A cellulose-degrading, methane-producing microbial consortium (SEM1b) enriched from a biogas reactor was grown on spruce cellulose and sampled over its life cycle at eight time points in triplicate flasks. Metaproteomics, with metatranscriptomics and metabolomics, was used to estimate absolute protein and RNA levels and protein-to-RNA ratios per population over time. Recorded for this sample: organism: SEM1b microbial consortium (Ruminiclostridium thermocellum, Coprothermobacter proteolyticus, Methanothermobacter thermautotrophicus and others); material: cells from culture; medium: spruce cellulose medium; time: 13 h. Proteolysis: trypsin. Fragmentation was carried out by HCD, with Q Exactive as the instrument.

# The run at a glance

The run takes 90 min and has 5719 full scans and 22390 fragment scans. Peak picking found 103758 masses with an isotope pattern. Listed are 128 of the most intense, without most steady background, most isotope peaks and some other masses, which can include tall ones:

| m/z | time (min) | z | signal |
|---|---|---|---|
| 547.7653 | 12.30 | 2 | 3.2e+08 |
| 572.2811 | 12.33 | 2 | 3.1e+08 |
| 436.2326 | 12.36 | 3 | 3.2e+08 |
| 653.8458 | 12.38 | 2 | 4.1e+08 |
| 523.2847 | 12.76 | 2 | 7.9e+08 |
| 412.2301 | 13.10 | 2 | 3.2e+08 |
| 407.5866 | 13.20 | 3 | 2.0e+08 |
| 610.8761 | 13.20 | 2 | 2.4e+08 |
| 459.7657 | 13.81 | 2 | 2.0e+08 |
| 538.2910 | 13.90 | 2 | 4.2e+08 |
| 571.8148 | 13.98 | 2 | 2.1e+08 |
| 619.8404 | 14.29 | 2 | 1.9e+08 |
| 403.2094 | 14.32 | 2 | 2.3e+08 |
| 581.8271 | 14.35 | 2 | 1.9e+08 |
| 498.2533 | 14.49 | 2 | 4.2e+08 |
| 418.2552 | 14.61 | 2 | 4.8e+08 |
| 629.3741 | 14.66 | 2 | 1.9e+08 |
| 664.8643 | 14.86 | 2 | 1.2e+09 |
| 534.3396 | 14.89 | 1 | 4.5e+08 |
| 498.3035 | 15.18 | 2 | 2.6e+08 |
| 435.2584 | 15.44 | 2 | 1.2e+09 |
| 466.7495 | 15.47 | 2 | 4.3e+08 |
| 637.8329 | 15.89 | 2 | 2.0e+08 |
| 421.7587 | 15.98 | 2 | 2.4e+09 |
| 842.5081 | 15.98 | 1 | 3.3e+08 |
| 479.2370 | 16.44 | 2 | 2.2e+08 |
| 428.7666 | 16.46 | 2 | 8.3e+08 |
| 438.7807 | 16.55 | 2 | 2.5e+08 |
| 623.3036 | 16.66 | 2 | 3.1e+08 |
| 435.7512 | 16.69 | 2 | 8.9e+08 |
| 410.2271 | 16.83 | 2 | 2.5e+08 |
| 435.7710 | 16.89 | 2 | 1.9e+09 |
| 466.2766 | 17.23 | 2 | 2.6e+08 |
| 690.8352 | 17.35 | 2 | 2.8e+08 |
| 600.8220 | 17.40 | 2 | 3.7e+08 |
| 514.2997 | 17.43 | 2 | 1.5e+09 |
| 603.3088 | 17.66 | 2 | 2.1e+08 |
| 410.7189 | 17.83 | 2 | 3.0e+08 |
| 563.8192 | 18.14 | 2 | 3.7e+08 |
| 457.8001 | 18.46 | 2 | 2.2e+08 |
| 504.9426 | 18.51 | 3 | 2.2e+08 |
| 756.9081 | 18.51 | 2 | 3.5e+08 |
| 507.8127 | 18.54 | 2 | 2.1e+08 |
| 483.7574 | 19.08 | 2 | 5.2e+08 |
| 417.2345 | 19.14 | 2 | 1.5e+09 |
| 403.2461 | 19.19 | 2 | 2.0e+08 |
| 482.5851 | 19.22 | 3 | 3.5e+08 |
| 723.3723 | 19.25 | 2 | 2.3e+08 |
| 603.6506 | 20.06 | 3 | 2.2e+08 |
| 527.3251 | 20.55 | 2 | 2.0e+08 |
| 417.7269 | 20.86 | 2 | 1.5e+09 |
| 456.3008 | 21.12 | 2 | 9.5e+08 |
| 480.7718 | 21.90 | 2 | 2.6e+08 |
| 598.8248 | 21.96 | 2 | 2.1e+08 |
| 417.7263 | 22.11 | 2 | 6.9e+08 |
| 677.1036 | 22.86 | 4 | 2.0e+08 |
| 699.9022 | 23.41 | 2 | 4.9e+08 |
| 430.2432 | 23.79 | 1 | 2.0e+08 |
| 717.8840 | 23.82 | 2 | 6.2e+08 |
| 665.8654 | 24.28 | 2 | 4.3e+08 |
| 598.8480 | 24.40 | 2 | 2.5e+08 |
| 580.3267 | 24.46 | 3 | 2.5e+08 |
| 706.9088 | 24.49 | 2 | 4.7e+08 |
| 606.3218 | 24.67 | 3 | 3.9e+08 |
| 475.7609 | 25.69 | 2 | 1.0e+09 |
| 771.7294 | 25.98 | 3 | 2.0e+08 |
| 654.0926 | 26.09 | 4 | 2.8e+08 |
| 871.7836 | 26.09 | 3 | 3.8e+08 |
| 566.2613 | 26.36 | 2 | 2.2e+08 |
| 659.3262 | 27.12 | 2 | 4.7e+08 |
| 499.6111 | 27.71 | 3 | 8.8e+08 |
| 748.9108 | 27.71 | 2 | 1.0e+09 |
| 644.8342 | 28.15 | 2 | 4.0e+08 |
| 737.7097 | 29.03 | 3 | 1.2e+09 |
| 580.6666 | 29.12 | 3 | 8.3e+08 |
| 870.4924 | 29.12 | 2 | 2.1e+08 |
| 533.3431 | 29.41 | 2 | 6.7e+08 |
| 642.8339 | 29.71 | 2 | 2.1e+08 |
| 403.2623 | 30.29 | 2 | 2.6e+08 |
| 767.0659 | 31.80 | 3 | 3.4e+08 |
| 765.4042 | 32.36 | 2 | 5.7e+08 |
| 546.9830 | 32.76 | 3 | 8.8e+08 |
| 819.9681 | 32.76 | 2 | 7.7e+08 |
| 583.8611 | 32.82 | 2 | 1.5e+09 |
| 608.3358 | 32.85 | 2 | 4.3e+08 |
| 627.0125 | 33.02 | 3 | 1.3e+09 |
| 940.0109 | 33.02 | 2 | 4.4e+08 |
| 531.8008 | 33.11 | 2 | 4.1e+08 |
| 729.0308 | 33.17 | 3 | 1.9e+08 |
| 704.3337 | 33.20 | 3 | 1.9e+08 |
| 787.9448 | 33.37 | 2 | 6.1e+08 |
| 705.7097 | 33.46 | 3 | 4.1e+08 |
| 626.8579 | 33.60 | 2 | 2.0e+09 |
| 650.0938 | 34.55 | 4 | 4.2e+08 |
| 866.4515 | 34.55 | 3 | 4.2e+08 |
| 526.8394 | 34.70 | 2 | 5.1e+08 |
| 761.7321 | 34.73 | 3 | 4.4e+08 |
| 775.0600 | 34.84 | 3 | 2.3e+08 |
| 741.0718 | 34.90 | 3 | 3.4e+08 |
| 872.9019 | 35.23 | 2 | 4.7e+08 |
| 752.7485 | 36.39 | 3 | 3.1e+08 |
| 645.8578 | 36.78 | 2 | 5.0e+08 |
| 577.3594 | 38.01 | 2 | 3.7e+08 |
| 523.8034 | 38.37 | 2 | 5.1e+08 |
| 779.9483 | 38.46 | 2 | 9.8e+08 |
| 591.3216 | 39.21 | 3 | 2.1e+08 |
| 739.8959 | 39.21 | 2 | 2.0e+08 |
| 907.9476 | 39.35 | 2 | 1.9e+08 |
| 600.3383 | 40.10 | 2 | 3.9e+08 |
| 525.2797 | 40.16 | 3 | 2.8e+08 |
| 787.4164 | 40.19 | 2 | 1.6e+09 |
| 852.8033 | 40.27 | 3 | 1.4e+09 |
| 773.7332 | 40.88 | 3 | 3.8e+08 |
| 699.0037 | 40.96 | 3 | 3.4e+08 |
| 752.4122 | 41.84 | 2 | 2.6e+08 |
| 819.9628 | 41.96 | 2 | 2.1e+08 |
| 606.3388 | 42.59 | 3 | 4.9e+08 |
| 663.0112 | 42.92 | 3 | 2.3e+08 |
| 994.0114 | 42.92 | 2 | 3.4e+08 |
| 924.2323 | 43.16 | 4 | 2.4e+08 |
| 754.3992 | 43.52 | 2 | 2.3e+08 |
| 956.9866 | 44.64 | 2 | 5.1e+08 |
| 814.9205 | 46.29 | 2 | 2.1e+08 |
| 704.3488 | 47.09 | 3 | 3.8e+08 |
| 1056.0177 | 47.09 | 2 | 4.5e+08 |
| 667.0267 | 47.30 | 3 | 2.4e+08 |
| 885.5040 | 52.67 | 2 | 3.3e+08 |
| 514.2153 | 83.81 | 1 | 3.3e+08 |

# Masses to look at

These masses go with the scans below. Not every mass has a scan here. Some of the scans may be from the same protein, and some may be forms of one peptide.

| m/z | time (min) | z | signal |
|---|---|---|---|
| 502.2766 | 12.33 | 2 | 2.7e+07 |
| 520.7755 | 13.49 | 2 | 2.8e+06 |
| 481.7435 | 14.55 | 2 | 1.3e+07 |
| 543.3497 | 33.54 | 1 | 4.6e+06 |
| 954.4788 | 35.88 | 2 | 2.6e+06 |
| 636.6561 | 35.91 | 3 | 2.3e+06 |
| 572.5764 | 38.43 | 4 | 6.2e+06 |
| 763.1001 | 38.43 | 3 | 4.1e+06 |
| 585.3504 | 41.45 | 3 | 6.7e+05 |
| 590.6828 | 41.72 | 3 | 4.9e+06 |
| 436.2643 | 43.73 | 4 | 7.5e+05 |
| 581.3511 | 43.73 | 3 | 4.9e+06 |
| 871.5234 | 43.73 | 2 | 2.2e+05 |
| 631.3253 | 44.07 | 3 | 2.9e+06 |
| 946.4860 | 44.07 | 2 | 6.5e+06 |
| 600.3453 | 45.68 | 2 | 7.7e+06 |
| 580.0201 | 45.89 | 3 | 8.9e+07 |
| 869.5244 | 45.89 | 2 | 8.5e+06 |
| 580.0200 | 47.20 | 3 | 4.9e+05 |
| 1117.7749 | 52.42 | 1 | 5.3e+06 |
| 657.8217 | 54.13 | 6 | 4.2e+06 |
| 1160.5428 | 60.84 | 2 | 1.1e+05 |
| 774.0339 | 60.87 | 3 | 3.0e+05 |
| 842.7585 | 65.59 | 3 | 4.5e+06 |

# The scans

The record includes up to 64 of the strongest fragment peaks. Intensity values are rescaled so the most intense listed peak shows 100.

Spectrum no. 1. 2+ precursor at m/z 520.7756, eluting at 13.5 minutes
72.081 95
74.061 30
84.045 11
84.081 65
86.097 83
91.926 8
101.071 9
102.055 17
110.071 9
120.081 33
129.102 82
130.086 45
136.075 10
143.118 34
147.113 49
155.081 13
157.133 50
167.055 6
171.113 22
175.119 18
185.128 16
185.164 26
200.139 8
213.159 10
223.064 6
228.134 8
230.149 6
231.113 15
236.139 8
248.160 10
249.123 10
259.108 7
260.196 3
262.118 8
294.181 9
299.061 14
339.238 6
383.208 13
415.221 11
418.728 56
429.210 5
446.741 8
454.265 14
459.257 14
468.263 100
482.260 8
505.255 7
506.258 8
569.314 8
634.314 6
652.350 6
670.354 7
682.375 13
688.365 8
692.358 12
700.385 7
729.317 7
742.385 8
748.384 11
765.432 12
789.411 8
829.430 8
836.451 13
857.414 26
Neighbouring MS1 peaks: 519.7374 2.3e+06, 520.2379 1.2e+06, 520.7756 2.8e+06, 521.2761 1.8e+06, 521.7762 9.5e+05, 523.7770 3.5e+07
Labelled peaks: none made
ID: no reliable match

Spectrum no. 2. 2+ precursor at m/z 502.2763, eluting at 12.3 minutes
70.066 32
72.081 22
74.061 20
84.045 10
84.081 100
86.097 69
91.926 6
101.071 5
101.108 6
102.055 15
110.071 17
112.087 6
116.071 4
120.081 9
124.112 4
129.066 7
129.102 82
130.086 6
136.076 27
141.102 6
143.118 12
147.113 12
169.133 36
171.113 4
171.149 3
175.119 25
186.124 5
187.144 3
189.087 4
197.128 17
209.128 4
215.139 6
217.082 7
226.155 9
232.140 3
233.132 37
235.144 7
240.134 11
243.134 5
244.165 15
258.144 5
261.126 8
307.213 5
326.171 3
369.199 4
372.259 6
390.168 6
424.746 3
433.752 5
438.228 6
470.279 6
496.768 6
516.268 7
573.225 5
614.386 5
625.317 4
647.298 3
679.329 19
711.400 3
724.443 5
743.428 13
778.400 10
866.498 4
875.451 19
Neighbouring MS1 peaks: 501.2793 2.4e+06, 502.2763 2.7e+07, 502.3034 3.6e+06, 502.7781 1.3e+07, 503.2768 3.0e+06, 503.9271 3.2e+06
Labelled peaks:
| m/z | ion |
|---|---|
| 84.081 | imm. K-NH3 |
| 70.066 | imm. P |
| 136.076 | imm. Y |
| 175.119 | y1+ |
| 72.081 | imm. V |
| 679.329 | y5+ |
| 875.451 | y7+ |
| 110.071 | imm. H |
| 778.400 | y6+ |
| 226.155 | b2+ |
| 120.081 | imm. F |
| 516.268 | y4+ |
| 101.108 | a1+ |
| 438.228 | y7++ |
| 470.279 | b4-H2O+ |
| 112.087 | imm. R-NH3 |
| 307.213 | b3-H2O+ |
| 209.128 | b2-NH3+ |
| 369.199 | y3+ |
| 232.140 | y2+ |
ID: KPVYFHGR - confident, 99%
Source protein: Pyruvate flavodoxin/ferredoxin oxidoreductase domain protein (Cthe_0866, A3DDS1, Acetivibrio thermocellus)

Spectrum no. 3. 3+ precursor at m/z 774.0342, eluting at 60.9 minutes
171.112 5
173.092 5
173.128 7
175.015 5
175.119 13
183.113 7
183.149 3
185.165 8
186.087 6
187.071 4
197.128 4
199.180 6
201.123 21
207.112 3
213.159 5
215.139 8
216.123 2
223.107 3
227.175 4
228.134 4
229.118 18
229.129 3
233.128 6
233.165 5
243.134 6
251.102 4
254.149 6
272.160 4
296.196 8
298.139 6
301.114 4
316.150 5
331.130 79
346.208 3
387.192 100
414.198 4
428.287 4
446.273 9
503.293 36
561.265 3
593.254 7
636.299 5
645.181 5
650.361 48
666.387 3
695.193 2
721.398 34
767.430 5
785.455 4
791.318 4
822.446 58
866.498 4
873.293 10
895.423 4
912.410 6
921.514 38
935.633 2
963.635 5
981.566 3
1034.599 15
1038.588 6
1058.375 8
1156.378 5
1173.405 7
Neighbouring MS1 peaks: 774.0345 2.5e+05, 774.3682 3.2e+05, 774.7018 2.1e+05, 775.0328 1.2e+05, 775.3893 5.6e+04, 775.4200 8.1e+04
Labelled peaks:
| m/z | ion |
|---|---|
| 822.446 | y8+ |
| 650.361 | y6+ |
| 921.514 | y9+ |
| 503.293 | y5+ |
| 721.398 | y7+ |
| 201.123 | a2+ |
| 229.118 | b2+ |
| 1034.599 | y10+ |
| 175.119 | y1+ |
| 873.293 | b7+ |
| 446.273 | y4+ |
| 185.165 | internal IV-CO |
| 1058.375 | b9+ |
| 593.254 | b5+ |
| 1173.405 | b10+ |
| 199.180 | internal II-CO |
| 186.087 | internal NA |
| 254.149 | internal VTA-H2O |
| 298.139 | b3-H2O+ |
| 171.112 | internal VA |
| 316.150 | b3+ |
| 213.159 | internal IV |
| 173.092 | internal TA |
| 1156.378 | b10-NH3+ |
| 272.160 | internal VTA |
| 301.114 | internal NAD |
| 414.198 | internal NADI |
| 251.102 | internal SY |
| 187.071 | internal AD |
| 227.175 | internal II |
| 229.129 | y2-NH3+ |
| 223.107 | internal SY-CO |
ID: VESYNC[Trioxidation]ENADIIVTAFGTVAR - probable, 85%
Source protein: Pyruvate flavodoxin/ferredoxin oxidoreductase domain protein (Cthe_0866, A3DDS1, Acetivibrio thermocellus)

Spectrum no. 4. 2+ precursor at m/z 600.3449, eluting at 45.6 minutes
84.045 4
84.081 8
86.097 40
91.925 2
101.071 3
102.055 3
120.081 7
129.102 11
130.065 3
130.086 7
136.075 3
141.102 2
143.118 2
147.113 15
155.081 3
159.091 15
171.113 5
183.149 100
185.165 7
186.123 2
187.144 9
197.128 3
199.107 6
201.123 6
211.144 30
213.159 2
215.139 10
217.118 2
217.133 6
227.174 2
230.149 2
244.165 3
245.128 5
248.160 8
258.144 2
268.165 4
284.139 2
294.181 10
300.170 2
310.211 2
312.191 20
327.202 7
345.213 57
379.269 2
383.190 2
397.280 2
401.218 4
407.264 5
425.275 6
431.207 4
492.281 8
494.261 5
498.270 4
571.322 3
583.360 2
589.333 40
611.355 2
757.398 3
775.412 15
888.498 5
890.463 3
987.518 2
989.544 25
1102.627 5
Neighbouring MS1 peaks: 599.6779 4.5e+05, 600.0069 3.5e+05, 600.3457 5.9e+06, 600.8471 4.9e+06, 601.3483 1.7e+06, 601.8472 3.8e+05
Labelled peaks:
| m/z | ion |
|---|---|
| 183.149 | a2+ |
| 345.213 | y3+ |
| 86.097 | imm. L/I |
| 589.333 | y5+ |
| 211.144 | b2+ |
| 989.544 | y8+ |
| 312.191 | b3+ |
| 159.091 | imm. W |
| 147.113 | y1+ |
| 775.412 | y6+ |
| 129.102 | y1-H2O+ |
| 215.139 | internal IT |
| 294.181 | b3-H2O+ |
| 187.144 | internal IT-CO |
| 248.160 | y2+ |
| 84.081 | imm. K-NH3 |
| 492.281 | y4+ |
| 120.081 | imm. F |
| 327.202 | y3-H2O+ |
| 130.086 | y1-NH3+ |
| 425.275 | b4+ |
| 199.107 | internal PT |
| 217.133 | internal PF-CO |
| 1102.627 | y9+ |
| 245.128 | internal PF |
| 171.113 | internal PT-CO |
| 407.264 | b4-H2O+ |
| 888.498 | y7+ |
| 431.207 | internal WPF |
| 401.218 | internal TLW |
| 498.270 | internal TLWP |
| 197.128 | internal IT-H2O |
| 571.322 | y5-H2O+ |
| 757.398 | y6-H2O+ |
| 230.149 | y2-H2O+ |
| 300.170 | internal LW |
| 611.355 | b5+ |
| 583.360 | a5+ |
| 397.280 | a4+ |
| 284.139 | internal WP |
ID: PITLWPFPTK - confident, 99%
Source protein: Pyruvate flavodoxin/ferredoxin oxidoreductase domain protein (Cthe_0866, A3DDS1, Acetivibrio thermocellus)

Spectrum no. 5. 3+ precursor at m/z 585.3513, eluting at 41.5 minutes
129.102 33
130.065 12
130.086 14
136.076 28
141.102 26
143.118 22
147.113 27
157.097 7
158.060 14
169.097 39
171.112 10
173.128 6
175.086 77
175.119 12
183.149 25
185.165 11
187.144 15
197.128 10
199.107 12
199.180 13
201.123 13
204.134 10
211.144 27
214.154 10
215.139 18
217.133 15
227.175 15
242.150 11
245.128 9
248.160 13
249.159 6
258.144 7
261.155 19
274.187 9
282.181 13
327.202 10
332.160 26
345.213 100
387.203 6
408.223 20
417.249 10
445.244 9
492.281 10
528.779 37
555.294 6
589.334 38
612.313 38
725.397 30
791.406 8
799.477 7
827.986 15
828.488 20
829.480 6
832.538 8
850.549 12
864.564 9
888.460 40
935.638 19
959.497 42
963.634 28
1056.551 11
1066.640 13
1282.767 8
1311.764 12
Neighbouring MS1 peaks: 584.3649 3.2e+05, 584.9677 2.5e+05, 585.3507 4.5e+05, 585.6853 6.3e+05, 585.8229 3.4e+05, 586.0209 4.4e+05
Against scan 4, the neutral mass is about 554.36 Da heavier. The peaks in common include that scan's y1+, y2+, y3+, y4+ and y5+.
Labelled peaks:
| m/z | ion |
|---|---|
| 345.213 | y3+ |
| 589.334 | y5+ |
| 129.102 | a2+ |
| 963.634 | b9+ |
| 147.113 | y1+ |
| 828.488 | y14++ isotope |
| 935.638 | a9+ |
| 827.986 | y14++ |
| 130.086 | y1-NH3+ |
| 248.160 | y2+ |
| 850.549 | b8+ |
| 327.202 | y3-H2O+ |
| 492.281 | y4+ |
| 791.406 | y6+ |
| 832.538 | b8-H2O+ |
| 157.097 | b2+ |
| 799.477 | y13++ |
| 387.203 | y6-H2O++ |
ID: VGLIRPITLW[Oxidation]PFPTK - probable, 90%
Source protein: Pyruvate flavodoxin/ferredoxin oxidoreductase domain protein (Cthe_0866, A3DDS1, Acetivibrio thermocellus)

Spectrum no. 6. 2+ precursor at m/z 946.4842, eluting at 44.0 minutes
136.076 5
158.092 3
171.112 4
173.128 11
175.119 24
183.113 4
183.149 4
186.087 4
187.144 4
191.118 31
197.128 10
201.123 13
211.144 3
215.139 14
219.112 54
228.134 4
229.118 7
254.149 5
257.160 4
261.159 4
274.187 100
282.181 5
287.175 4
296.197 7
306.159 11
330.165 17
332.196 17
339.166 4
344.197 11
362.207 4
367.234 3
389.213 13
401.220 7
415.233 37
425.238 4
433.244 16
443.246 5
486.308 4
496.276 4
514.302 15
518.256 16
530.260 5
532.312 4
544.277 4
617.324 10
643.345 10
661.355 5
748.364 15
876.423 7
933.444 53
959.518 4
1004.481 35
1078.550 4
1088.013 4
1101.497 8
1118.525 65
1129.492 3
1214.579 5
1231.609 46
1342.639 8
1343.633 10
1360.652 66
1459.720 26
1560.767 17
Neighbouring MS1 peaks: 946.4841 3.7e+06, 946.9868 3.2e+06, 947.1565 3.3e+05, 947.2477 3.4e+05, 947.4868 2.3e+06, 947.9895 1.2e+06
Labelled peaks:
| m/z | ion |
|---|---|
| 274.187 | y2+ |
| 1360.652 | y12+ |
| 1118.525 | y10+ |
| 219.112 | b2+ |
| 933.444 | y8+ |
| 1231.609 | y11+ |
| 415.233 | b4-H2O+ |
| 1004.481 | y9+ |
| 191.118 | a2+ |
| 1459.720 | y13+ |
| 175.119 | y1+ |
| 1560.767 | y14+ |
| 332.196 | b3+ |
| 330.165 | internal TVE |
| 433.244 | b4+ |
| 518.256 | y4+ |
| 514.302 | b5-H2O+ |
| 748.364 | y6+ |
| 215.139 | internal LT |
| 389.213 | y3+ |
| 201.123 | internal TV |
| 173.128 | internal TV-CO |
| 344.197 | internal FLT-H2O |
| 1343.633 | y12-NH3+ |
| 643.345 | b6-H2O+ |
| 617.324 | y5+ |
| 197.128 | internal LT-H2O |
| 1342.639 | y12-H2O+ |
| 1101.497 | y10-NH3+ |
| 229.118 | internal VE |
| 876.423 | y7+ |
| 661.355 | b6+ |
| 443.246 | internal LTVE |
| 1214.579 | y11-NH3+ |
| 532.312 | b5+ |
| 183.113 | internal TV-H2O |
| 362.207 | internal FLT |
| 228.134 | internal LN |
| 261.159 | internal FL |
| 187.144 | internal LT-CO |
| 959.518 | b9+ |
| 257.160 | y2-NH3+ |
| 186.087 | internal NA |
| 158.092 | y1-NH3+ |
ID: AFLTVELNAGQMVEDVR - confident, 99%
Source protein: Pyruvate flavodoxin/ferredoxin oxidoreductase domain protein (Cthe_0866, A3DDS1, Acetivibrio thermocellus)

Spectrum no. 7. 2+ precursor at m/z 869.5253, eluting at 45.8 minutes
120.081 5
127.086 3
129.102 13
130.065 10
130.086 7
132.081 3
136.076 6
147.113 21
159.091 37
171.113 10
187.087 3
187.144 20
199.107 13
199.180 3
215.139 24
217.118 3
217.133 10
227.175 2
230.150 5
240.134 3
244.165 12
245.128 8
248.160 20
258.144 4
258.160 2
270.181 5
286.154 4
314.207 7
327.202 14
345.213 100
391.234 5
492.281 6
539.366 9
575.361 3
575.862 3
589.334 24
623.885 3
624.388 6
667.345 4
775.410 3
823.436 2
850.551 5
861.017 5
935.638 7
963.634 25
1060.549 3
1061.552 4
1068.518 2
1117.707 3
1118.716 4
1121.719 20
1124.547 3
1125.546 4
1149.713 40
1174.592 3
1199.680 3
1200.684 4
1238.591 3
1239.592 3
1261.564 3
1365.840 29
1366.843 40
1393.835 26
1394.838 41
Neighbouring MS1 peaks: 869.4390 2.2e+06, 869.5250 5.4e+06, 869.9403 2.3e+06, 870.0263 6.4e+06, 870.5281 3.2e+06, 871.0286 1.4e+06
Relative to scan 5, this peptide measures about 16.00 Da lighter. Shared peaks include that scan's b8+, b9+, y1+, y2+, y3+, y4+ and y5+. Moved by the same mass: that scan's y6+ to 775.410.
Labelled peaks:
| m/z | ion |
|---|---|
| 345.213 | y3+ |
| 1394.838 | b12+ isotope |
| 1149.713 | b10+ |
| 1366.843 | a12+ isotope |
| 159.091 | imm. W |
| 1365.840 | a12+ |
| 1393.835 | b12+ |
| 963.634 | b9+ |
| 589.334 | y5+ |
| 215.139 | internal IT |
| 147.113 | y1+ |
| 1121.719 | a10+ |
| 187.144 | internal IT-CO |
| 248.160 | y2+ |
| 327.202 | y3-H2O+ |
| 129.102 | a2+ |
| 199.107 | internal PT |
| 217.133 | internal PF-CO |
| 171.113 | internal GL |
| 539.366 | b5+ |
| 245.128 | internal PF |
| 935.638 | a9+ |
| 130.086 | y1-NH3+ |
| 492.281 | y4+ |
| 120.081 | imm. F |
| 230.150 | y2-H2O+ |
| 270.181 | b3+ |
| 861.017 | precursor-NH3++ |
| 850.551 | b8+ |
| 575.862 | b10++ isotope |
| 775.410 | y6+ |
| 199.180 | internal LI-CO |
| 575.361 | b10++ |
| 623.885 | b11++ |
| 1199.680 | y10+ |
| 227.175 | internal LI |
ID: VGLIRPITLWPFPTK - confident, 99%
Source protein: Pyruvate flavodoxin/ferredoxin oxidoreductase domain protein (Cthe_0866, A3DDS1, Acetivibrio thermocellus)

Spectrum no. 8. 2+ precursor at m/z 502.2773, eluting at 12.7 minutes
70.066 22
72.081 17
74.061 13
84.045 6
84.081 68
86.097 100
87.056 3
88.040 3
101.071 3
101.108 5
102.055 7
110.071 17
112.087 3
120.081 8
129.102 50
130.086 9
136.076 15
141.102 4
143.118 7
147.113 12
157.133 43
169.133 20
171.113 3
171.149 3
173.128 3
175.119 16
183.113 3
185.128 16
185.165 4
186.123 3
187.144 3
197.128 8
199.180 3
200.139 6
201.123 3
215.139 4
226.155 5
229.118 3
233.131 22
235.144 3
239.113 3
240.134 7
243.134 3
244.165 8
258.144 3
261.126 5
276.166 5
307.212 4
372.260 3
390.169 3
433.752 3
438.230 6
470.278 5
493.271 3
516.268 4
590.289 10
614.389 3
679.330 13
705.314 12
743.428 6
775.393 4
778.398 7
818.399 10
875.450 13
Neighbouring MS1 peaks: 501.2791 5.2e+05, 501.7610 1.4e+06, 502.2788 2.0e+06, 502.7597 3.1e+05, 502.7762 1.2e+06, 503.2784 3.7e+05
Same precursor as scan 2 and at about the same time. Recurring here: that scan's b2+, y1+, y4+, y5+, y6+, y7+ and y7++.
Labelled peaks:
| m/z | ion |
|---|---|
| 84.081 | imm. K-NH3 |
| 70.066 | imm. P |
| 110.071 | imm. H |
| 72.081 | imm. V |
| 175.119 | y1+ |
| 136.076 | imm. Y |
| 679.330 | y5+ |
| 875.450 | y7+ |
| 120.081 | imm. F |
| 778.398 | y6+ |
| 438.230 | y7++ |
| 470.278 | b4-H2O+ |
| 226.155 | b2+ |
| 101.108 | a1+ |
| 516.268 | y4+ |
| 307.212 | b3-H2O+ |
| 112.087 | imm. R-NH3 |
| 493.271 | precursor-H2O++ |
ID: KPVYFHGR - confident, 99%
Source protein: Pyruvate flavodoxin/ferredoxin oxidoreductase domain protein (Cthe_0866, A3DDS1, Acetivibrio thermocellus)

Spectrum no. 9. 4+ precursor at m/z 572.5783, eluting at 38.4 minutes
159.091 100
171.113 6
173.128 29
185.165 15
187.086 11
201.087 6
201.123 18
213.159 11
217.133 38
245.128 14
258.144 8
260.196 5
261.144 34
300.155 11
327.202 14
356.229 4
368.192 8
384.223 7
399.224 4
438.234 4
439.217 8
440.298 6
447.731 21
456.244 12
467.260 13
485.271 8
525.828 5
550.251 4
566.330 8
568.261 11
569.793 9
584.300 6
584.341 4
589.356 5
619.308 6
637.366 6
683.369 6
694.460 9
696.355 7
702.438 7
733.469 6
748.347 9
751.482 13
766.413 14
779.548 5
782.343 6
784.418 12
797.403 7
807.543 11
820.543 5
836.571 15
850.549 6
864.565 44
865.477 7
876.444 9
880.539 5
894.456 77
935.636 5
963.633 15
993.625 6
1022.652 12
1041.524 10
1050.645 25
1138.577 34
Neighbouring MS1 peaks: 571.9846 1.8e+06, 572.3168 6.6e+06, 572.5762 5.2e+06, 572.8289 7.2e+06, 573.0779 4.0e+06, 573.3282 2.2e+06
Against scan 7, the neutral mass is about 549.25 Da heavier. The peaks in common include scan 7's b8+ and b9+. Shifted by that mass: scan 7's y1+ to 696.355 (y5+ here), y2+ to 797.403 (y6+ here), y3+ to 894.456 (y7+ here), y4+ to 1041.524 (y8+ here), y5+ to 1138.577 (y9+ here).
Labelled peaks:
| m/z | ion |
|---|---|
| 159.091 | imm. W |
| 894.456 | y7+ |
| 1138.577 | y9+ |
| 447.731 | y7++ |
| 963.633 | b9+ |
| 327.202 | internal PTK |
| 456.244 | internal PTKE |
| 568.261 | y4+ |
| 1041.524 | y8+ |
| 748.347 | internal PTKEYE |
| 569.793 | y9++ |
| 876.444 | y7-H2O+ |
| 258.144 | y2-H2O+ |
| 439.217 | y3+ |
| 797.403 | y6+ |
| 696.355 | y5+ |
| 850.549 | b8+ |
| 440.298 | internal GLIR |
| 619.308 | internal PTKEY |
| 935.636 | a9+ |
| 550.251 | y4-H2O+ |
ID: VGLIRPITLWPFPTKEYEK - confident, 99%
Source protein: Pyruvate flavodoxin/ferredoxin oxidoreductase domain protein (Cthe_0866, A3DDS1, Acetivibrio thermocellus)

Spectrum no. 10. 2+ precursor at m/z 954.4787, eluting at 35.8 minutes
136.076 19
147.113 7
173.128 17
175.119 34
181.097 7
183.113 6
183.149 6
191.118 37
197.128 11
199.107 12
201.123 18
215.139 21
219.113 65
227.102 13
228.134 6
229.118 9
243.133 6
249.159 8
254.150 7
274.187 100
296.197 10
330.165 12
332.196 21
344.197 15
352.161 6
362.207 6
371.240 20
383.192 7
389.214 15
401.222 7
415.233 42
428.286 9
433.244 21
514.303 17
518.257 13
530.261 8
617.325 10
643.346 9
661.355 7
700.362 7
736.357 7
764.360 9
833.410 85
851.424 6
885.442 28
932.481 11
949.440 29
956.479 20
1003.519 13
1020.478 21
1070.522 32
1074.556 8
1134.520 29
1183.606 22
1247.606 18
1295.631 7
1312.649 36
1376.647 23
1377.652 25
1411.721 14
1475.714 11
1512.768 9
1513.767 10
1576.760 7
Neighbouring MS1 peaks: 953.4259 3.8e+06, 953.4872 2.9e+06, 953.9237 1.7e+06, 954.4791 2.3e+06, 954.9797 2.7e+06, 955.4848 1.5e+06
Compared with scan 6, this peptide measures about 15.99 Da heavier. Recurring here: that scan's b3+, b4+, b6+, y1+, y2+, y3+, y4+ and y5+. Moved by the same mass: scan 6's y6+ to 764.360, y8+ to 949.440, y9+ to 1020.478, y10+ to 1134.520, y11+ to 1247.606.
Labelled peaks:
| m/z | ion |
|---|---|
| 274.187 | y2+ |
| 219.113 | b2+ |
| 415.233 | b4-H2O+ |
| 191.118 | a2+ |
| 1312.649 | y12-CH4SO+ |
| 175.119 | y1+ |
| 1070.522 | y10-CH4SO+ |
| 949.440 | y8+ |
| 1134.520 | y10+ |
| 885.442 | y8-CH4SO+ |
| 1377.652 | y12+ isotope |
| 1376.647 | y12+ |
| 1183.606 | y11-CH4SO+ |
| 332.196 | b3+ |
| 1020.478 | y9+ |
| 433.244 | b4+ |
| 215.139 | internal LT |
| 956.479 | y9-CH4SO+ |
| 1247.606 | y11+ |
| 201.123 | internal TV |
| 173.128 | internal TV-CO |
| 514.303 | b5-H2O+ |
| 389.214 | y3+ |
| 344.197 | internal FLT-H2O |
| 1411.721 | y13-CH4SO+ |
| 518.257 | y4+ |
| 330.165 | internal TVE |
| 197.128 | internal LT-H2O |
| 1475.714 | y13+ |
| 617.325 | y5+ |
| 1513.767 | y14-CH4SO+ isotope |
| 643.346 | b6-H2O+ |
| 1512.768 | y14-CH4SO+ |
| 764.360 | y6+ |
| 229.118 | internal VE |
| 700.362 | y6-CH4SO+ |
| 661.355 | b6+ |
| 1576.760 | y14+ |
| 243.133 | internal EL |
| 362.207 | internal FLT |
| 183.113 | internal TV-H2O |
| 228.134 | internal LN |
ID: AFLTVELNAGQM[Oxidation]VEDVR - confident, 99%
Source protein: Pyruvate flavodoxin/ferredoxin oxidoreductase domain protein (Cthe_0866, A3DDS1, Acetivibrio thermocellus)

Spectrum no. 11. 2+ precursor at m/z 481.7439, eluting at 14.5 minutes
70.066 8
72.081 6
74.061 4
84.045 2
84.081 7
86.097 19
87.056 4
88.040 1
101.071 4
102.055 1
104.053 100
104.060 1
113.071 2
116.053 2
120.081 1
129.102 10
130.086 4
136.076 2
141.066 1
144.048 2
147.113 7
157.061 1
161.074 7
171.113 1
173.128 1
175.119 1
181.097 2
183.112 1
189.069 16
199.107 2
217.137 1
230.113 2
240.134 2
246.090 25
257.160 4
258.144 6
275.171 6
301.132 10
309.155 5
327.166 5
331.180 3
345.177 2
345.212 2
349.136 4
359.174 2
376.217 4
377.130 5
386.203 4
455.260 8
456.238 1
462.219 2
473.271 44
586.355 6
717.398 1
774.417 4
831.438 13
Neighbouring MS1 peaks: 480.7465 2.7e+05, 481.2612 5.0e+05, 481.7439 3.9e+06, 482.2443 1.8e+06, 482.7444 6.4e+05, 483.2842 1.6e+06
Labelled peaks:
| m/z | ion |
|---|---|
| 104.053 | imm. M |
| 473.271 | y4+ |
| 246.090 | b3+ |
| 86.097 | imm. L/I |
| 189.069 | b2+ |
| 831.438 | y8+ |
| 129.102 | y1-H2O+ |
| 455.260 | y4-H2O+ |
| 70.066 | imm. P |
| 161.074 | a2+ |
| 147.113 | y1+ |
| 84.081 | imm. K-NH3 |
| 258.144 | y2-NH3+ |
| 275.171 | y2+ |
| 586.355 | y5+ |
| 309.155 | internal PTQ-H2O |
| 327.166 | internal PTQ |
| 377.130 | b4+ |
| 774.417 | y7+ |
| 349.136 | a4+ |
| 101.071 | imm. Q |
| 257.160 | y2-H2O+ |
| 74.061 | imm. T |
| 376.217 | y3+ |
| 130.086 | y1-NH3+ |
| 359.174 | internal GGMI |
| 199.107 | internal PT |
| 181.097 | internal PT-H2O |
| 230.113 | internal TQ |
| 84.045 | imm. Q-NH3 |
| 717.398 | y6+ |
| 171.113 | internal PT-CO |
ID: MGGMIPTQK - confident, 99%
Source protein: Pyruvate flavodoxin/ferredoxin oxidoreductase domain protein (Cthe_0866, A3DDS1, Acetivibrio thermocellus)

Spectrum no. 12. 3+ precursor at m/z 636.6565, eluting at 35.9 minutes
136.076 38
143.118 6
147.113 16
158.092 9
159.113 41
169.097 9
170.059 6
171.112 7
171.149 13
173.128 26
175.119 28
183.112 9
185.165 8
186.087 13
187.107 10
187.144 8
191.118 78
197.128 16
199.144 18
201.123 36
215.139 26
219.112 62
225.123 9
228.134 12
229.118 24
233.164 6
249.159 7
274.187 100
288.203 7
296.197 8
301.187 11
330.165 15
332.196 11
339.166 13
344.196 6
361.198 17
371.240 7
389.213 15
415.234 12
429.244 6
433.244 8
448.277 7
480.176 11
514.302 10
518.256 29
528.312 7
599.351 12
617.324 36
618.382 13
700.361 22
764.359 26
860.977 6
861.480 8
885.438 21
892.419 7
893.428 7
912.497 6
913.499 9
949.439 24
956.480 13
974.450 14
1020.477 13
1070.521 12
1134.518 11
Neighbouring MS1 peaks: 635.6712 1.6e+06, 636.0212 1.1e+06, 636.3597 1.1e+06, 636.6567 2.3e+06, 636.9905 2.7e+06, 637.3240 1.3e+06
The same neutral mass as scan 10, in a different charge state and at about the same time. The peaks in common include that scan's y2+, y3+, y4+, y5+, y6+, y8+, y9+ and y10+.
Labelled peaks:
| m/z | ion |
|---|---|
| 274.187 | y2+ |
| 191.118 | a2+ |
| 219.112 | b2+ |
| 201.123 | internal TV |
| 617.324 | y5+ |
| 518.256 | y4+ |
| 175.119 | y1+ |
| 173.128 | internal TV-CO |
| 215.139 | internal LT |
| 764.359 | y6+ |
| 949.439 | y8+ |
| 229.118 | internal VE |
| 700.361 | y6-CH4SO+ |
| 885.438 | y8-CH4SO+ |
| 197.128 | internal LT-H2O |
| 330.165 | internal TVE |
| 389.213 | y3+ |
| 1020.477 | y9+ |
| 956.480 | y9-CH4SO+ |
| 186.087 | internal NA |
| 415.234 | b4-H2O+ |
| 1070.521 | y10-CH4SO+ |
| 228.134 | internal LN |
| 332.196 | b3+ |
| 1134.518 | y10+ |
| 514.302 | b5-H2O+ |
| 158.092 | y1-NH3+ |
| 183.112 | internal TV-H2O |
| 433.244 | b4+ |
| 187.144 | internal LT-CO |
| 893.428 | y7+ isotope |
| 892.419 | y7+ |
ID: AFLTVELNAGQM[Oxidation]VEDVR - confident, 99%
Source protein: Pyruvate flavodoxin/ferredoxin oxidoreductase domain protein (Cthe_0866, A3DDS1, Acetivibrio thermocellus)

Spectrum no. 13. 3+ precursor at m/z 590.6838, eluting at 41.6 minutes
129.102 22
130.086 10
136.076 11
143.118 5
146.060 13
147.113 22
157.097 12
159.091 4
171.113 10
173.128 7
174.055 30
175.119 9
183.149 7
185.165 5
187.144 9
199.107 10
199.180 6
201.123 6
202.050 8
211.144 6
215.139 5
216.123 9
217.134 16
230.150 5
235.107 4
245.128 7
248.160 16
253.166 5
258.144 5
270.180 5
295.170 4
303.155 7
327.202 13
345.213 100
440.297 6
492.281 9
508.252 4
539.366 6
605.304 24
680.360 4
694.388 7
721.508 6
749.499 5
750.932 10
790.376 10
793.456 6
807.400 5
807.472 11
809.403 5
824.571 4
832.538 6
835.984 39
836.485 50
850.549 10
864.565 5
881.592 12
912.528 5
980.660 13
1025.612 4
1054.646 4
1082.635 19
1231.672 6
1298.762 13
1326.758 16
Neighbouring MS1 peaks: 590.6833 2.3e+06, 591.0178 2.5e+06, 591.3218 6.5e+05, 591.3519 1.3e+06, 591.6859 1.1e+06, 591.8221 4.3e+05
Compared with scan 7, this peptide measures about 31.99 Da heavier. Recurring here: scan 7's b3+, b5+, b8+, y1+, y2+, y3+ and y4+. Shifted by that mass: that scan's y6+ to 807.400, y10+ to 1231.672.
Labelled peaks:
| m/z | ion |
|---|---|
| 345.213 | y3+ |
| 836.485 | y14++ isotope |
| 835.984 | y14++ |
| 147.113 | y1+ |
| 129.102 | a2+ |
| 248.160 | y2+ |
| 217.134 | internal PF-CO |
| 327.202 | y3-H2O+ |
| 157.097 | b2+ |
| 807.472 | y13++ |
| 750.932 | y12++ |
| 850.549 | b8+ |
| 790.376 | y6-NH3+ |
| 199.107 | internal PT |
| 130.086 | y1-NH3+ |
| 171.113 | internal GL |
| 492.281 | y4+ |
| 187.144 | internal IT-CO |
| 183.149 | internal PI-CO |
| 694.388 | y11++ |
| 245.128 | internal PF |
| 440.297 | internal GLIR |
| 539.366 | b5+ |
| 832.538 | b8-H2O+ |
| 1231.672 | y10+ |
| 721.508 | a7+ |
| 211.144 | internal PI |
| 230.150 | y2-H2O+ |
| 749.499 | b7+ |
| 215.139 | internal IT |
| 270.180 | b3+ |
| 807.400 | y6+ |
| 143.118 | internal GL-CO |
| 295.170 | y5++ |
| 159.091 | imm. W |
ID: VGLIRPITLW[Dioxidation]PFPTK - probable, 90%
Source protein: Pyruvate flavodoxin/ferredoxin oxidoreductase domain protein (Cthe_0866, A3DDS1, Acetivibrio thermocellus)

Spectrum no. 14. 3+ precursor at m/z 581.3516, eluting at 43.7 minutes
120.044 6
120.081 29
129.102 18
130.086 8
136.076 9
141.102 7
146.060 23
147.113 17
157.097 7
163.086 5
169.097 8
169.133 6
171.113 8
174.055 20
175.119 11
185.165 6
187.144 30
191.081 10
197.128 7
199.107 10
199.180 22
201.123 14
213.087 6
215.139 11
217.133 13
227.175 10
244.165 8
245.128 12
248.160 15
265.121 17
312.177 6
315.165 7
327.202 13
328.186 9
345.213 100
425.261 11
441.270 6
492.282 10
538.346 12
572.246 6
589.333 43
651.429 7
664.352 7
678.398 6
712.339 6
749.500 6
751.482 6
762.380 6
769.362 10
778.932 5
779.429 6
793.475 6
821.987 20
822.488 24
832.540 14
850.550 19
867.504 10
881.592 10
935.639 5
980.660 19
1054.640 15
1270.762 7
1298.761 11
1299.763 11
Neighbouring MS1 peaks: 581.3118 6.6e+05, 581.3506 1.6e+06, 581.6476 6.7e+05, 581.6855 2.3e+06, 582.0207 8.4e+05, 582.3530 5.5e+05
Relative to scan 7, the neutral mass is about 4.00 Da heavier. Shared peaks include scan 7's b8+, y1+, y2+, y3+, y4+ and y5+.
Labelled peaks:
| m/z | ion |
|---|---|
| 345.213 | y3+ |
| 589.333 | y5+ |
| 187.144 | internal IT-CO |
| 120.081 | imm. F |
| 822.488 | y14++ isotope |
| 199.180 | internal LI-CO |
| 821.987 | y14++ |
| 850.550 | b8+ |
| 129.102 | a2+ |
| 147.113 | y1+ |
| 248.160 | y2+ |
| 832.540 | b8-H2O+ |
| 327.202 | y3-H2O+ |
| 217.133 | internal PF-CO |
| 245.128 | internal PF |
| 215.139 | internal IT |
| 199.107 | internal PT |
| 492.282 | y4+ |
| 227.175 | internal LI |
| 328.186 | y3-NH3+ |
| 171.113 | internal GL |
| 130.086 | y1-NH3+ |
| 157.097 | b2+ |
| 197.128 | internal IT-H2O |
| 793.475 | y13++ |
| 762.380 | y6-NH3+ |
| 749.500 | b7+ |
ID: VGLIRPITLW[Trp->Kynurenin]PFPTK - probable, 90%
Source protein: Pyruvate flavodoxin/ferredoxin oxidoreductase domain protein (Cthe_0866, A3DDS1, Acetivibrio thermocellus)

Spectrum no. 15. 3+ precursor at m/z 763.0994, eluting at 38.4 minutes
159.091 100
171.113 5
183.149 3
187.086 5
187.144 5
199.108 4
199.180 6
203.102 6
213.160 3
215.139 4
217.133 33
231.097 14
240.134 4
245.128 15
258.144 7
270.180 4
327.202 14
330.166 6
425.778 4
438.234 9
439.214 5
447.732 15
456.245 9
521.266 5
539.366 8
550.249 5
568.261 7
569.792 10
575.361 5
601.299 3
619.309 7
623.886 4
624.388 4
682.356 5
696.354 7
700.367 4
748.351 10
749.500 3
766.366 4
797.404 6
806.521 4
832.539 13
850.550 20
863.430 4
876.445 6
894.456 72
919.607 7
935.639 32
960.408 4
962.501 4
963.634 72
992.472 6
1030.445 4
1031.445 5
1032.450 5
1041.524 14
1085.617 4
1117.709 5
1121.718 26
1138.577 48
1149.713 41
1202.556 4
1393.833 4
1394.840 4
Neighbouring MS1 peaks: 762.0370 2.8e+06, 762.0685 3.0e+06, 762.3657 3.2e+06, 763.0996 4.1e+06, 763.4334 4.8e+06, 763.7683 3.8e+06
Same neutral mass as scan 9, in a different charge state and at about the same time. The peaks in common include scan 9's y4+, y5+, y6+, y7+, y7++, y8+, y9+ and y9++.
Labelled peaks:
| m/z | ion |
|---|---|
| 159.091 | imm. W |
| 894.456 | y7+ |
| 963.634 | b9+ |
| 1138.577 | y9+ |
| 1149.713 | b10+ |
| 217.133 | internal PF-CO |
| 935.639 | a9+ |
| 1121.718 | a10+ |
| 850.550 | b8+ |
| 245.128 | internal PF |
| 447.732 | y7++ |
| 327.202 | internal PTK |
| 1041.524 | y8+ |
| 832.539 | b8-H2O+ |
| 748.351 | internal PTKEYE |
| 569.792 | y9++ |
| 456.245 | internal PTKE |
| 539.366 | b5+ |
| 568.261 | y4+ |
| 619.309 | internal PTKEY |
| 696.354 | y5+ |
| 258.144 | y2-H2O+ |
| 797.404 | y6+ |
| 876.445 | y7-H2O+ |
| 521.266 | y8++ |
| 439.214 | y3+ |
| 187.144 | internal IT-CO |
| 171.113 | internal GL |
| 575.361 | b10++ |
| 550.249 | y4-H2O+ |
| 199.108 | internal PT |
| 215.139 | internal IT |
| 425.778 | b8++ |
| 624.388 | b11++ isotope |
| 270.180 | b3+ |
| 700.367 | internal PFPTKE |
| 1394.840 | b12+ isotope |
| 623.886 | b11++ |
| 1393.833 | b12+ |
| 749.500 | b7+ |
ID: VGLIRPITLWPFPTKEYEK - confident, 99%
Source protein: Pyruvate flavodoxin/ferredoxin oxidoreductase domain protein (Cthe_0866, A3DDS1, Acetivibrio thermocellus)

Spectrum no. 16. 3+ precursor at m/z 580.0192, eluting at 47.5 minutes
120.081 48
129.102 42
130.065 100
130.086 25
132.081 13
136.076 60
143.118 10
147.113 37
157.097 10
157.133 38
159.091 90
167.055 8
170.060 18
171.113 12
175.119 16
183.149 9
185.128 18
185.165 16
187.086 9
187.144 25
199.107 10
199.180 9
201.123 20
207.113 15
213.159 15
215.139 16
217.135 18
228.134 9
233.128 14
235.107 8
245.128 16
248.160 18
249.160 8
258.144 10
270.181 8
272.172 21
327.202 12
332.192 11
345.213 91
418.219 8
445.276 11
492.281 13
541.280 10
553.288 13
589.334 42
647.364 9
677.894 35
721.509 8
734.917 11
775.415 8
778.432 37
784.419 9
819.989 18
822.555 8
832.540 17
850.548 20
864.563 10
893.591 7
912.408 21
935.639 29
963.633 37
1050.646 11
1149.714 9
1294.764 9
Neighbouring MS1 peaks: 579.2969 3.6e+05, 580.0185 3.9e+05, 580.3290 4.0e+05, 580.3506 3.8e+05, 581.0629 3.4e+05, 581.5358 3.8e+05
Same neutral mass as scan 7, at another charge, but 2 min later. The peaks in common include scan 7's b9+, b10+, y1+, y2+, y3+, y4+, y5+ and y6+.
Labelled peaks:
| m/z | ion |
|---|---|
| 345.213 | y3+ |
| 159.091 | imm. W |
| 120.081 | imm. F |
| 589.334 | y5+ |
| 129.102 | a2+ |
| 147.113 | y1+ |
| 963.633 | b9+ |
| 935.639 | a9+ |
| 130.086 | y1-NH3+ |
| 187.144 | internal IT-CO |
| 850.548 | b8+ |
| 819.989 | y14++ |
| 217.135 | internal PF-CO |
| 248.160 | y2+ |
| 832.540 | b8-H2O+ |
| 245.128 | internal PF |
| 215.139 | internal IT |
| 492.281 | y4+ |
| 171.113 | internal GL |
| 327.202 | y3-H2O+ |
| 157.097 | b2+ |
| 143.118 | internal GL-CO |
| 199.107 | internal PT |
| 1149.714 | b10+ |
| 775.415 | y6+ |
| 270.181 | b3+ |
| 822.555 | a8+ |
ID: VGLIRPITLWPFPTK - confident, 99%
Source protein: Pyruvate flavodoxin/ferredoxin oxidoreductase domain protein (Cthe_0866, A3DDS1, Acetivibrio thermocellus)

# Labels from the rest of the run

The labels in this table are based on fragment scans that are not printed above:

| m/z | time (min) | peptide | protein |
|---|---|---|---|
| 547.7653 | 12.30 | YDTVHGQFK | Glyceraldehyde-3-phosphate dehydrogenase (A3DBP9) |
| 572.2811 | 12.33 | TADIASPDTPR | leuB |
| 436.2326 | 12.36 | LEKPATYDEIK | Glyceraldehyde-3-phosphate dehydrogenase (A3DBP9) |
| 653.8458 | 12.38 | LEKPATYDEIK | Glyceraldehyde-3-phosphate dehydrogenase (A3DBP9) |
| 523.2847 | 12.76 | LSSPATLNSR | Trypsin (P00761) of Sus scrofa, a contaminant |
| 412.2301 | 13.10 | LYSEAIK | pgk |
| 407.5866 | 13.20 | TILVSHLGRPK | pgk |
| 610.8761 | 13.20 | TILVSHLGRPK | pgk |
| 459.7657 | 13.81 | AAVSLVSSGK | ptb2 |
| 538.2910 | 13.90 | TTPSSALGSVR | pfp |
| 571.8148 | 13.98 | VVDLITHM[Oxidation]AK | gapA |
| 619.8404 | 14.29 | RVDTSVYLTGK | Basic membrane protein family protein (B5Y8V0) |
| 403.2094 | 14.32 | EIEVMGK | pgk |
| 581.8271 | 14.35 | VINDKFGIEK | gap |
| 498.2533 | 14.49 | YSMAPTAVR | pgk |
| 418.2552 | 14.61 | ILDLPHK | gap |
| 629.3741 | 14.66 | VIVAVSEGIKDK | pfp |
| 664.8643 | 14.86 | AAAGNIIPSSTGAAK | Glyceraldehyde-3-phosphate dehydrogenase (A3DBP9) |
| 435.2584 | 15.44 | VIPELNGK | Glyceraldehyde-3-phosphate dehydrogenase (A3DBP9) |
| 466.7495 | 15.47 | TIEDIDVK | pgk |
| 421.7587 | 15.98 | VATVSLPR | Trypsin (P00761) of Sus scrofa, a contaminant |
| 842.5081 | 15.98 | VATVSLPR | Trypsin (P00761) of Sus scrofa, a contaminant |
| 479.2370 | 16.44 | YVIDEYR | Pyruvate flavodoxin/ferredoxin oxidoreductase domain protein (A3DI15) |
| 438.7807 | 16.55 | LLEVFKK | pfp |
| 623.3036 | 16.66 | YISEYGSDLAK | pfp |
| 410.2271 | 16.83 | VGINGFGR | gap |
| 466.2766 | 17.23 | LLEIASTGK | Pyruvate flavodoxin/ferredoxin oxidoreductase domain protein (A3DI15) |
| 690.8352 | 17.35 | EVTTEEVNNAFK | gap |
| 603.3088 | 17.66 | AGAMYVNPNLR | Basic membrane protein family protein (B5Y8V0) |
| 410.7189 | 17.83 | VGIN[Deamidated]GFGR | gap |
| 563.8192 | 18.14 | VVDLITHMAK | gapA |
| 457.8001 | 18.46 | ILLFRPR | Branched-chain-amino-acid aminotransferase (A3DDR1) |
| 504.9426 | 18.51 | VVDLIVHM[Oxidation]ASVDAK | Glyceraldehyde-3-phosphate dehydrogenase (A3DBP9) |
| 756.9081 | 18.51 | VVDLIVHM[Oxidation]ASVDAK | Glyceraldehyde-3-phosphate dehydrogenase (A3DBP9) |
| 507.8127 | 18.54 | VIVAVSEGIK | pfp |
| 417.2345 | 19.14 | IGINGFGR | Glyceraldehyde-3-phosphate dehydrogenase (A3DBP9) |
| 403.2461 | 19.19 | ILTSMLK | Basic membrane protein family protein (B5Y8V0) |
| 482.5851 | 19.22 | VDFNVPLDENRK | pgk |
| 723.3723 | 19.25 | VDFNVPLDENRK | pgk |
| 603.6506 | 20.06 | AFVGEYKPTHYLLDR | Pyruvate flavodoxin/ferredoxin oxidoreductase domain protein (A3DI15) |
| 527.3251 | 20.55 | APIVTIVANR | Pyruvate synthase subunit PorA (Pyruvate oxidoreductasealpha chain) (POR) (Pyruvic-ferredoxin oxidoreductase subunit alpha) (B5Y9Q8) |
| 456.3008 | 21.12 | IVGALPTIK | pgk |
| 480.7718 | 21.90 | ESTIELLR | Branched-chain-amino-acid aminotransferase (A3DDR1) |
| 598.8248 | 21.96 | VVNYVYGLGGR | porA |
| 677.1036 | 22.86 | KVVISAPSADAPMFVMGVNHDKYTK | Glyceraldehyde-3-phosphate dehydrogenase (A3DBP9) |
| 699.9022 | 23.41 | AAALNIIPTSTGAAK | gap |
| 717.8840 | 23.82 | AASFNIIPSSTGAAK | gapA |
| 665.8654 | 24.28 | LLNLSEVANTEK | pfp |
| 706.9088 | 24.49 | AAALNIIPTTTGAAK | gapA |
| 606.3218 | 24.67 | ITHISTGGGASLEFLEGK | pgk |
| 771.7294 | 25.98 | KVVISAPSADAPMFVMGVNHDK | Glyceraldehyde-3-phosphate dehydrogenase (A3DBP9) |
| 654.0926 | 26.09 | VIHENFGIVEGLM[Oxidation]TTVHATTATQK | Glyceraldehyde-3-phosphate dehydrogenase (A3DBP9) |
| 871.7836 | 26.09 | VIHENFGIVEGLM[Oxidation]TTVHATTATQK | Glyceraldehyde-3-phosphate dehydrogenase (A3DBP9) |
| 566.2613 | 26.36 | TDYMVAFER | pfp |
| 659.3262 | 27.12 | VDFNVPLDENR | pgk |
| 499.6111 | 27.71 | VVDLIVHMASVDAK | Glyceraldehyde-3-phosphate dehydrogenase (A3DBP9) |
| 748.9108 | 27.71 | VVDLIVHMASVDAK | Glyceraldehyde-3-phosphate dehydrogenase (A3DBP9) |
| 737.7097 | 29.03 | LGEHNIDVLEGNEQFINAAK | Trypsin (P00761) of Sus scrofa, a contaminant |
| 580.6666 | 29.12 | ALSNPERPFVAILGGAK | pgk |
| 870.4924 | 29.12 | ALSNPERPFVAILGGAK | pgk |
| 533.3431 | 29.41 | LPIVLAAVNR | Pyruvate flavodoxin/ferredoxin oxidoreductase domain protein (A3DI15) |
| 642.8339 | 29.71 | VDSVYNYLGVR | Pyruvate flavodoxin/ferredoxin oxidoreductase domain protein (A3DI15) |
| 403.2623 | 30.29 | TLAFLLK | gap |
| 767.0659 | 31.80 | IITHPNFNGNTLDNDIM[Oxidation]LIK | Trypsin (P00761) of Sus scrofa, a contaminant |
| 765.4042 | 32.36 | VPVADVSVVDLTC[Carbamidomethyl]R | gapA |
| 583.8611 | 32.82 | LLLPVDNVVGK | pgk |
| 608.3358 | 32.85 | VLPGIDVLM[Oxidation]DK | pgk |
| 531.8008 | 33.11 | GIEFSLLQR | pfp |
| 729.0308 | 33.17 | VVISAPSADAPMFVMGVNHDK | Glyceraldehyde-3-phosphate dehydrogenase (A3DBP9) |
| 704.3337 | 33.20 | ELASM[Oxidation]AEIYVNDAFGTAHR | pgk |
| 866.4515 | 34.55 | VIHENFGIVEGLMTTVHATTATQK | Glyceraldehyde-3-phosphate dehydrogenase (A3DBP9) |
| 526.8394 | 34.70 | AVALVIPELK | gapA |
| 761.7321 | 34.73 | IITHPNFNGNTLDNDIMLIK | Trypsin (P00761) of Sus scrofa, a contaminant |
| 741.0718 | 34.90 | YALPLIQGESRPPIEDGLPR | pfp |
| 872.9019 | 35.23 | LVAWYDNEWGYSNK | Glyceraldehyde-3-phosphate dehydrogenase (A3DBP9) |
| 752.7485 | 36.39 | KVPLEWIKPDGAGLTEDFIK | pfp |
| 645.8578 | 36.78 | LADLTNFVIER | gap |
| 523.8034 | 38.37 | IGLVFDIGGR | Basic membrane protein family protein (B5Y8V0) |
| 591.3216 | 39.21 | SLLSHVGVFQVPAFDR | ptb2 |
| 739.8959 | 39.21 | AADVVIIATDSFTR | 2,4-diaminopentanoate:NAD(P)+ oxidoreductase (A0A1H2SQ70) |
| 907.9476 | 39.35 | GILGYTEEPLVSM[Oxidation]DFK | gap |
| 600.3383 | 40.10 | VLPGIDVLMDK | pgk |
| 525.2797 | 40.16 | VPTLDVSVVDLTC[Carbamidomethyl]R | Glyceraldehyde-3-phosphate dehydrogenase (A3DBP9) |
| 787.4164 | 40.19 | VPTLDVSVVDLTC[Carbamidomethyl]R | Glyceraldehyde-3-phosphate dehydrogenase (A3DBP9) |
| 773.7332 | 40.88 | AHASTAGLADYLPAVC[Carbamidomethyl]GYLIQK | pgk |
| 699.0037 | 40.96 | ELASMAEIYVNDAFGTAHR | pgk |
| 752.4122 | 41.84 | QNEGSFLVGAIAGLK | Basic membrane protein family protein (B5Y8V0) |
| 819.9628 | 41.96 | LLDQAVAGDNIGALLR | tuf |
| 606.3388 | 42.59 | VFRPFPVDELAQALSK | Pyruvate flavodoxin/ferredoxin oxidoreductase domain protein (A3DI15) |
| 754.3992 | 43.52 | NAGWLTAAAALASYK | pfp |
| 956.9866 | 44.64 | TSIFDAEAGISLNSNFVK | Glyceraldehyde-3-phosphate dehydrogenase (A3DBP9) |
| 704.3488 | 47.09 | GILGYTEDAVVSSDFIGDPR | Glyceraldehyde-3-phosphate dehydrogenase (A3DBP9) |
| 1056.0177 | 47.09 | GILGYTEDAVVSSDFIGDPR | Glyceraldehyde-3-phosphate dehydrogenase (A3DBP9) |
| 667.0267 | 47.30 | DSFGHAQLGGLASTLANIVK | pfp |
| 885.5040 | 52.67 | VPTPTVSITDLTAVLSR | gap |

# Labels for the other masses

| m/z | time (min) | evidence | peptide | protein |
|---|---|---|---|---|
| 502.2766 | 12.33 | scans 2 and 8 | KPVYFHGR | Pyruvate flavodoxin/ferredoxin oxidoreductase domain protein (A3DDS1) |
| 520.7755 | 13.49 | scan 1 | unlabelled | - |
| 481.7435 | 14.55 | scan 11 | MGGMIPTQK | Pyruvate flavodoxin/ferredoxin oxidoreductase domain protein (A3DDS1) |
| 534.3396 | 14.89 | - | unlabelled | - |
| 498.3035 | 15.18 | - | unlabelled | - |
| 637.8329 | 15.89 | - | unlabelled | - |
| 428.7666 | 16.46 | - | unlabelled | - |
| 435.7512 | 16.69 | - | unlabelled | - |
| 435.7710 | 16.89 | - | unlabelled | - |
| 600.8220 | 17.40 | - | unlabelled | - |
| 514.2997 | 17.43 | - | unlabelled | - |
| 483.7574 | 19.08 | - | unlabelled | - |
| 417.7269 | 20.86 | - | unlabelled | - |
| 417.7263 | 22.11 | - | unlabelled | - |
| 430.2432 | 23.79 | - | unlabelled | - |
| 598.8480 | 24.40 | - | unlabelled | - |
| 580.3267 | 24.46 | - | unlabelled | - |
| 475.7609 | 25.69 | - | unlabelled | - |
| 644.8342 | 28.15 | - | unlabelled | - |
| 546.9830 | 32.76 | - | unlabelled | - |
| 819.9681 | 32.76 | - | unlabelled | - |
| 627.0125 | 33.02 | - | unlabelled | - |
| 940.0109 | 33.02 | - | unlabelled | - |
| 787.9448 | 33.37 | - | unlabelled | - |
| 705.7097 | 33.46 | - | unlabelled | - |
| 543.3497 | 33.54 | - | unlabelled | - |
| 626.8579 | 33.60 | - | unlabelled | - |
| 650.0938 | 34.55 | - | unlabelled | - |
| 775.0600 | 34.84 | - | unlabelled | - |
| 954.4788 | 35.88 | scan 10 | AFLTVELNAGQM[Oxidation]VEDVR | Pyruvate flavodoxin/ferredoxin oxidoreductase domain protein (A3DDS1) |
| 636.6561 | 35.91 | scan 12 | AFLTVELNAGQM[Oxidation]VEDVR | Pyruvate flavodoxin/ferredoxin oxidoreductase domain protein (A3DDS1) |
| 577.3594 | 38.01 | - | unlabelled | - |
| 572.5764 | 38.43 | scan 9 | VGLIRPITLWPFPTKEYEK | Pyruvate flavodoxin/ferredoxin oxidoreductase domain protein (A3DDS1) |
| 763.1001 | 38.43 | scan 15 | VGLIRPITLWPFPTKEYEK | Pyruvate flavodoxin/ferredoxin oxidoreductase domain protein (A3DDS1) |
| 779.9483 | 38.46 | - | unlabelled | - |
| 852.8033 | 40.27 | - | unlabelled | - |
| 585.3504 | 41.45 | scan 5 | VGLIRPITLW[Oxidation]PFPTK | Pyruvate flavodoxin/ferredoxin oxidoreductase domain protein (A3DDS1) |
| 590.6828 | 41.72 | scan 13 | VGLIRPITLW[Dioxidation]PFPTK | Pyruvate flavodoxin/ferredoxin oxidoreductase domain protein (A3DDS1) |
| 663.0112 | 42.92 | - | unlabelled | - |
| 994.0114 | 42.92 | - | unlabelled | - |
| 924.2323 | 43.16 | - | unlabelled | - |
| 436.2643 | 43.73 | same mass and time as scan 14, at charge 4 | VGLIRPITLW[Trp->Kynurenin]PFPTK | Pyruvate flavodoxin/ferredoxin oxidoreductase domain protein (A3DDS1) |
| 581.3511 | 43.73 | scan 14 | VGLIRPITLW[Trp->Kynurenin]PFPTK | Pyruvate flavodoxin/ferredoxin oxidoreductase domain protein (A3DDS1) |
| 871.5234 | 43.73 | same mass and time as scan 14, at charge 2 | VGLIRPITLW[Trp->Kynurenin]PFPTK | Pyruvate flavodoxin/ferredoxin oxidoreductase domain protein (A3DDS1) |
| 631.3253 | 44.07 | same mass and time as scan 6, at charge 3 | AFLTVELNAGQMVEDVR | Pyruvate flavodoxin/ferredoxin oxidoreductase domain protein (A3DDS1) |
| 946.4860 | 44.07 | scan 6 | AFLTVELNAGQMVEDVR | Pyruvate flavodoxin/ferredoxin oxidoreductase domain protein (A3DDS1) |
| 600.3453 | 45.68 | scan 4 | PITLWPFPTK | Pyruvate flavodoxin/ferredoxin oxidoreductase domain protein (A3DDS1) |
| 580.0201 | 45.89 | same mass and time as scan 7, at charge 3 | VGLIRPITLWPFPTK | Pyruvate flavodoxin/ferredoxin oxidoreductase domain protein (A3DDS1) |
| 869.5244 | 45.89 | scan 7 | VGLIRPITLWPFPTK | Pyruvate flavodoxin/ferredoxin oxidoreductase domain protein (A3DDS1) |
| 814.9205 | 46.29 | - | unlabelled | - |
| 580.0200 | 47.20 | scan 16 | VGLIRPITLWPFPTK | Pyruvate flavodoxin/ferredoxin oxidoreductase domain protein (A3DDS1) |
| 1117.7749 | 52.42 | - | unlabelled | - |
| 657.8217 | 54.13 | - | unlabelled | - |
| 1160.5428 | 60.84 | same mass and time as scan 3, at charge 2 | VESYNC[Trioxidation]ENADIIVTAFGTVAR | Pyruvate flavodoxin/ferredoxin oxidoreductase domain protein (A3DDS1) |
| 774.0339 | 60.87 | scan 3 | VESYNC[Trioxidation]ENADIIVTAFGTVAR | Pyruvate flavodoxin/ferredoxin oxidoreductase domain protein (A3DDS1) |
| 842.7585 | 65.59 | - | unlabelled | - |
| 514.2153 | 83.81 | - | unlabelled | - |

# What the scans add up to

- Scans 2, 3, 4, 5, 6, 7, 8, 9, 10, 11, 12, 13, 14, 15 and 16: 7 peptides of Pyruvate flavodoxin/ferredoxin oxidoreductase domain protein (Cthe_0866, A3DDS1, Acetivibrio thermocellus). These scans cover residues 234-254, 270-288, 295-311 and 318-334 of its 346 residues.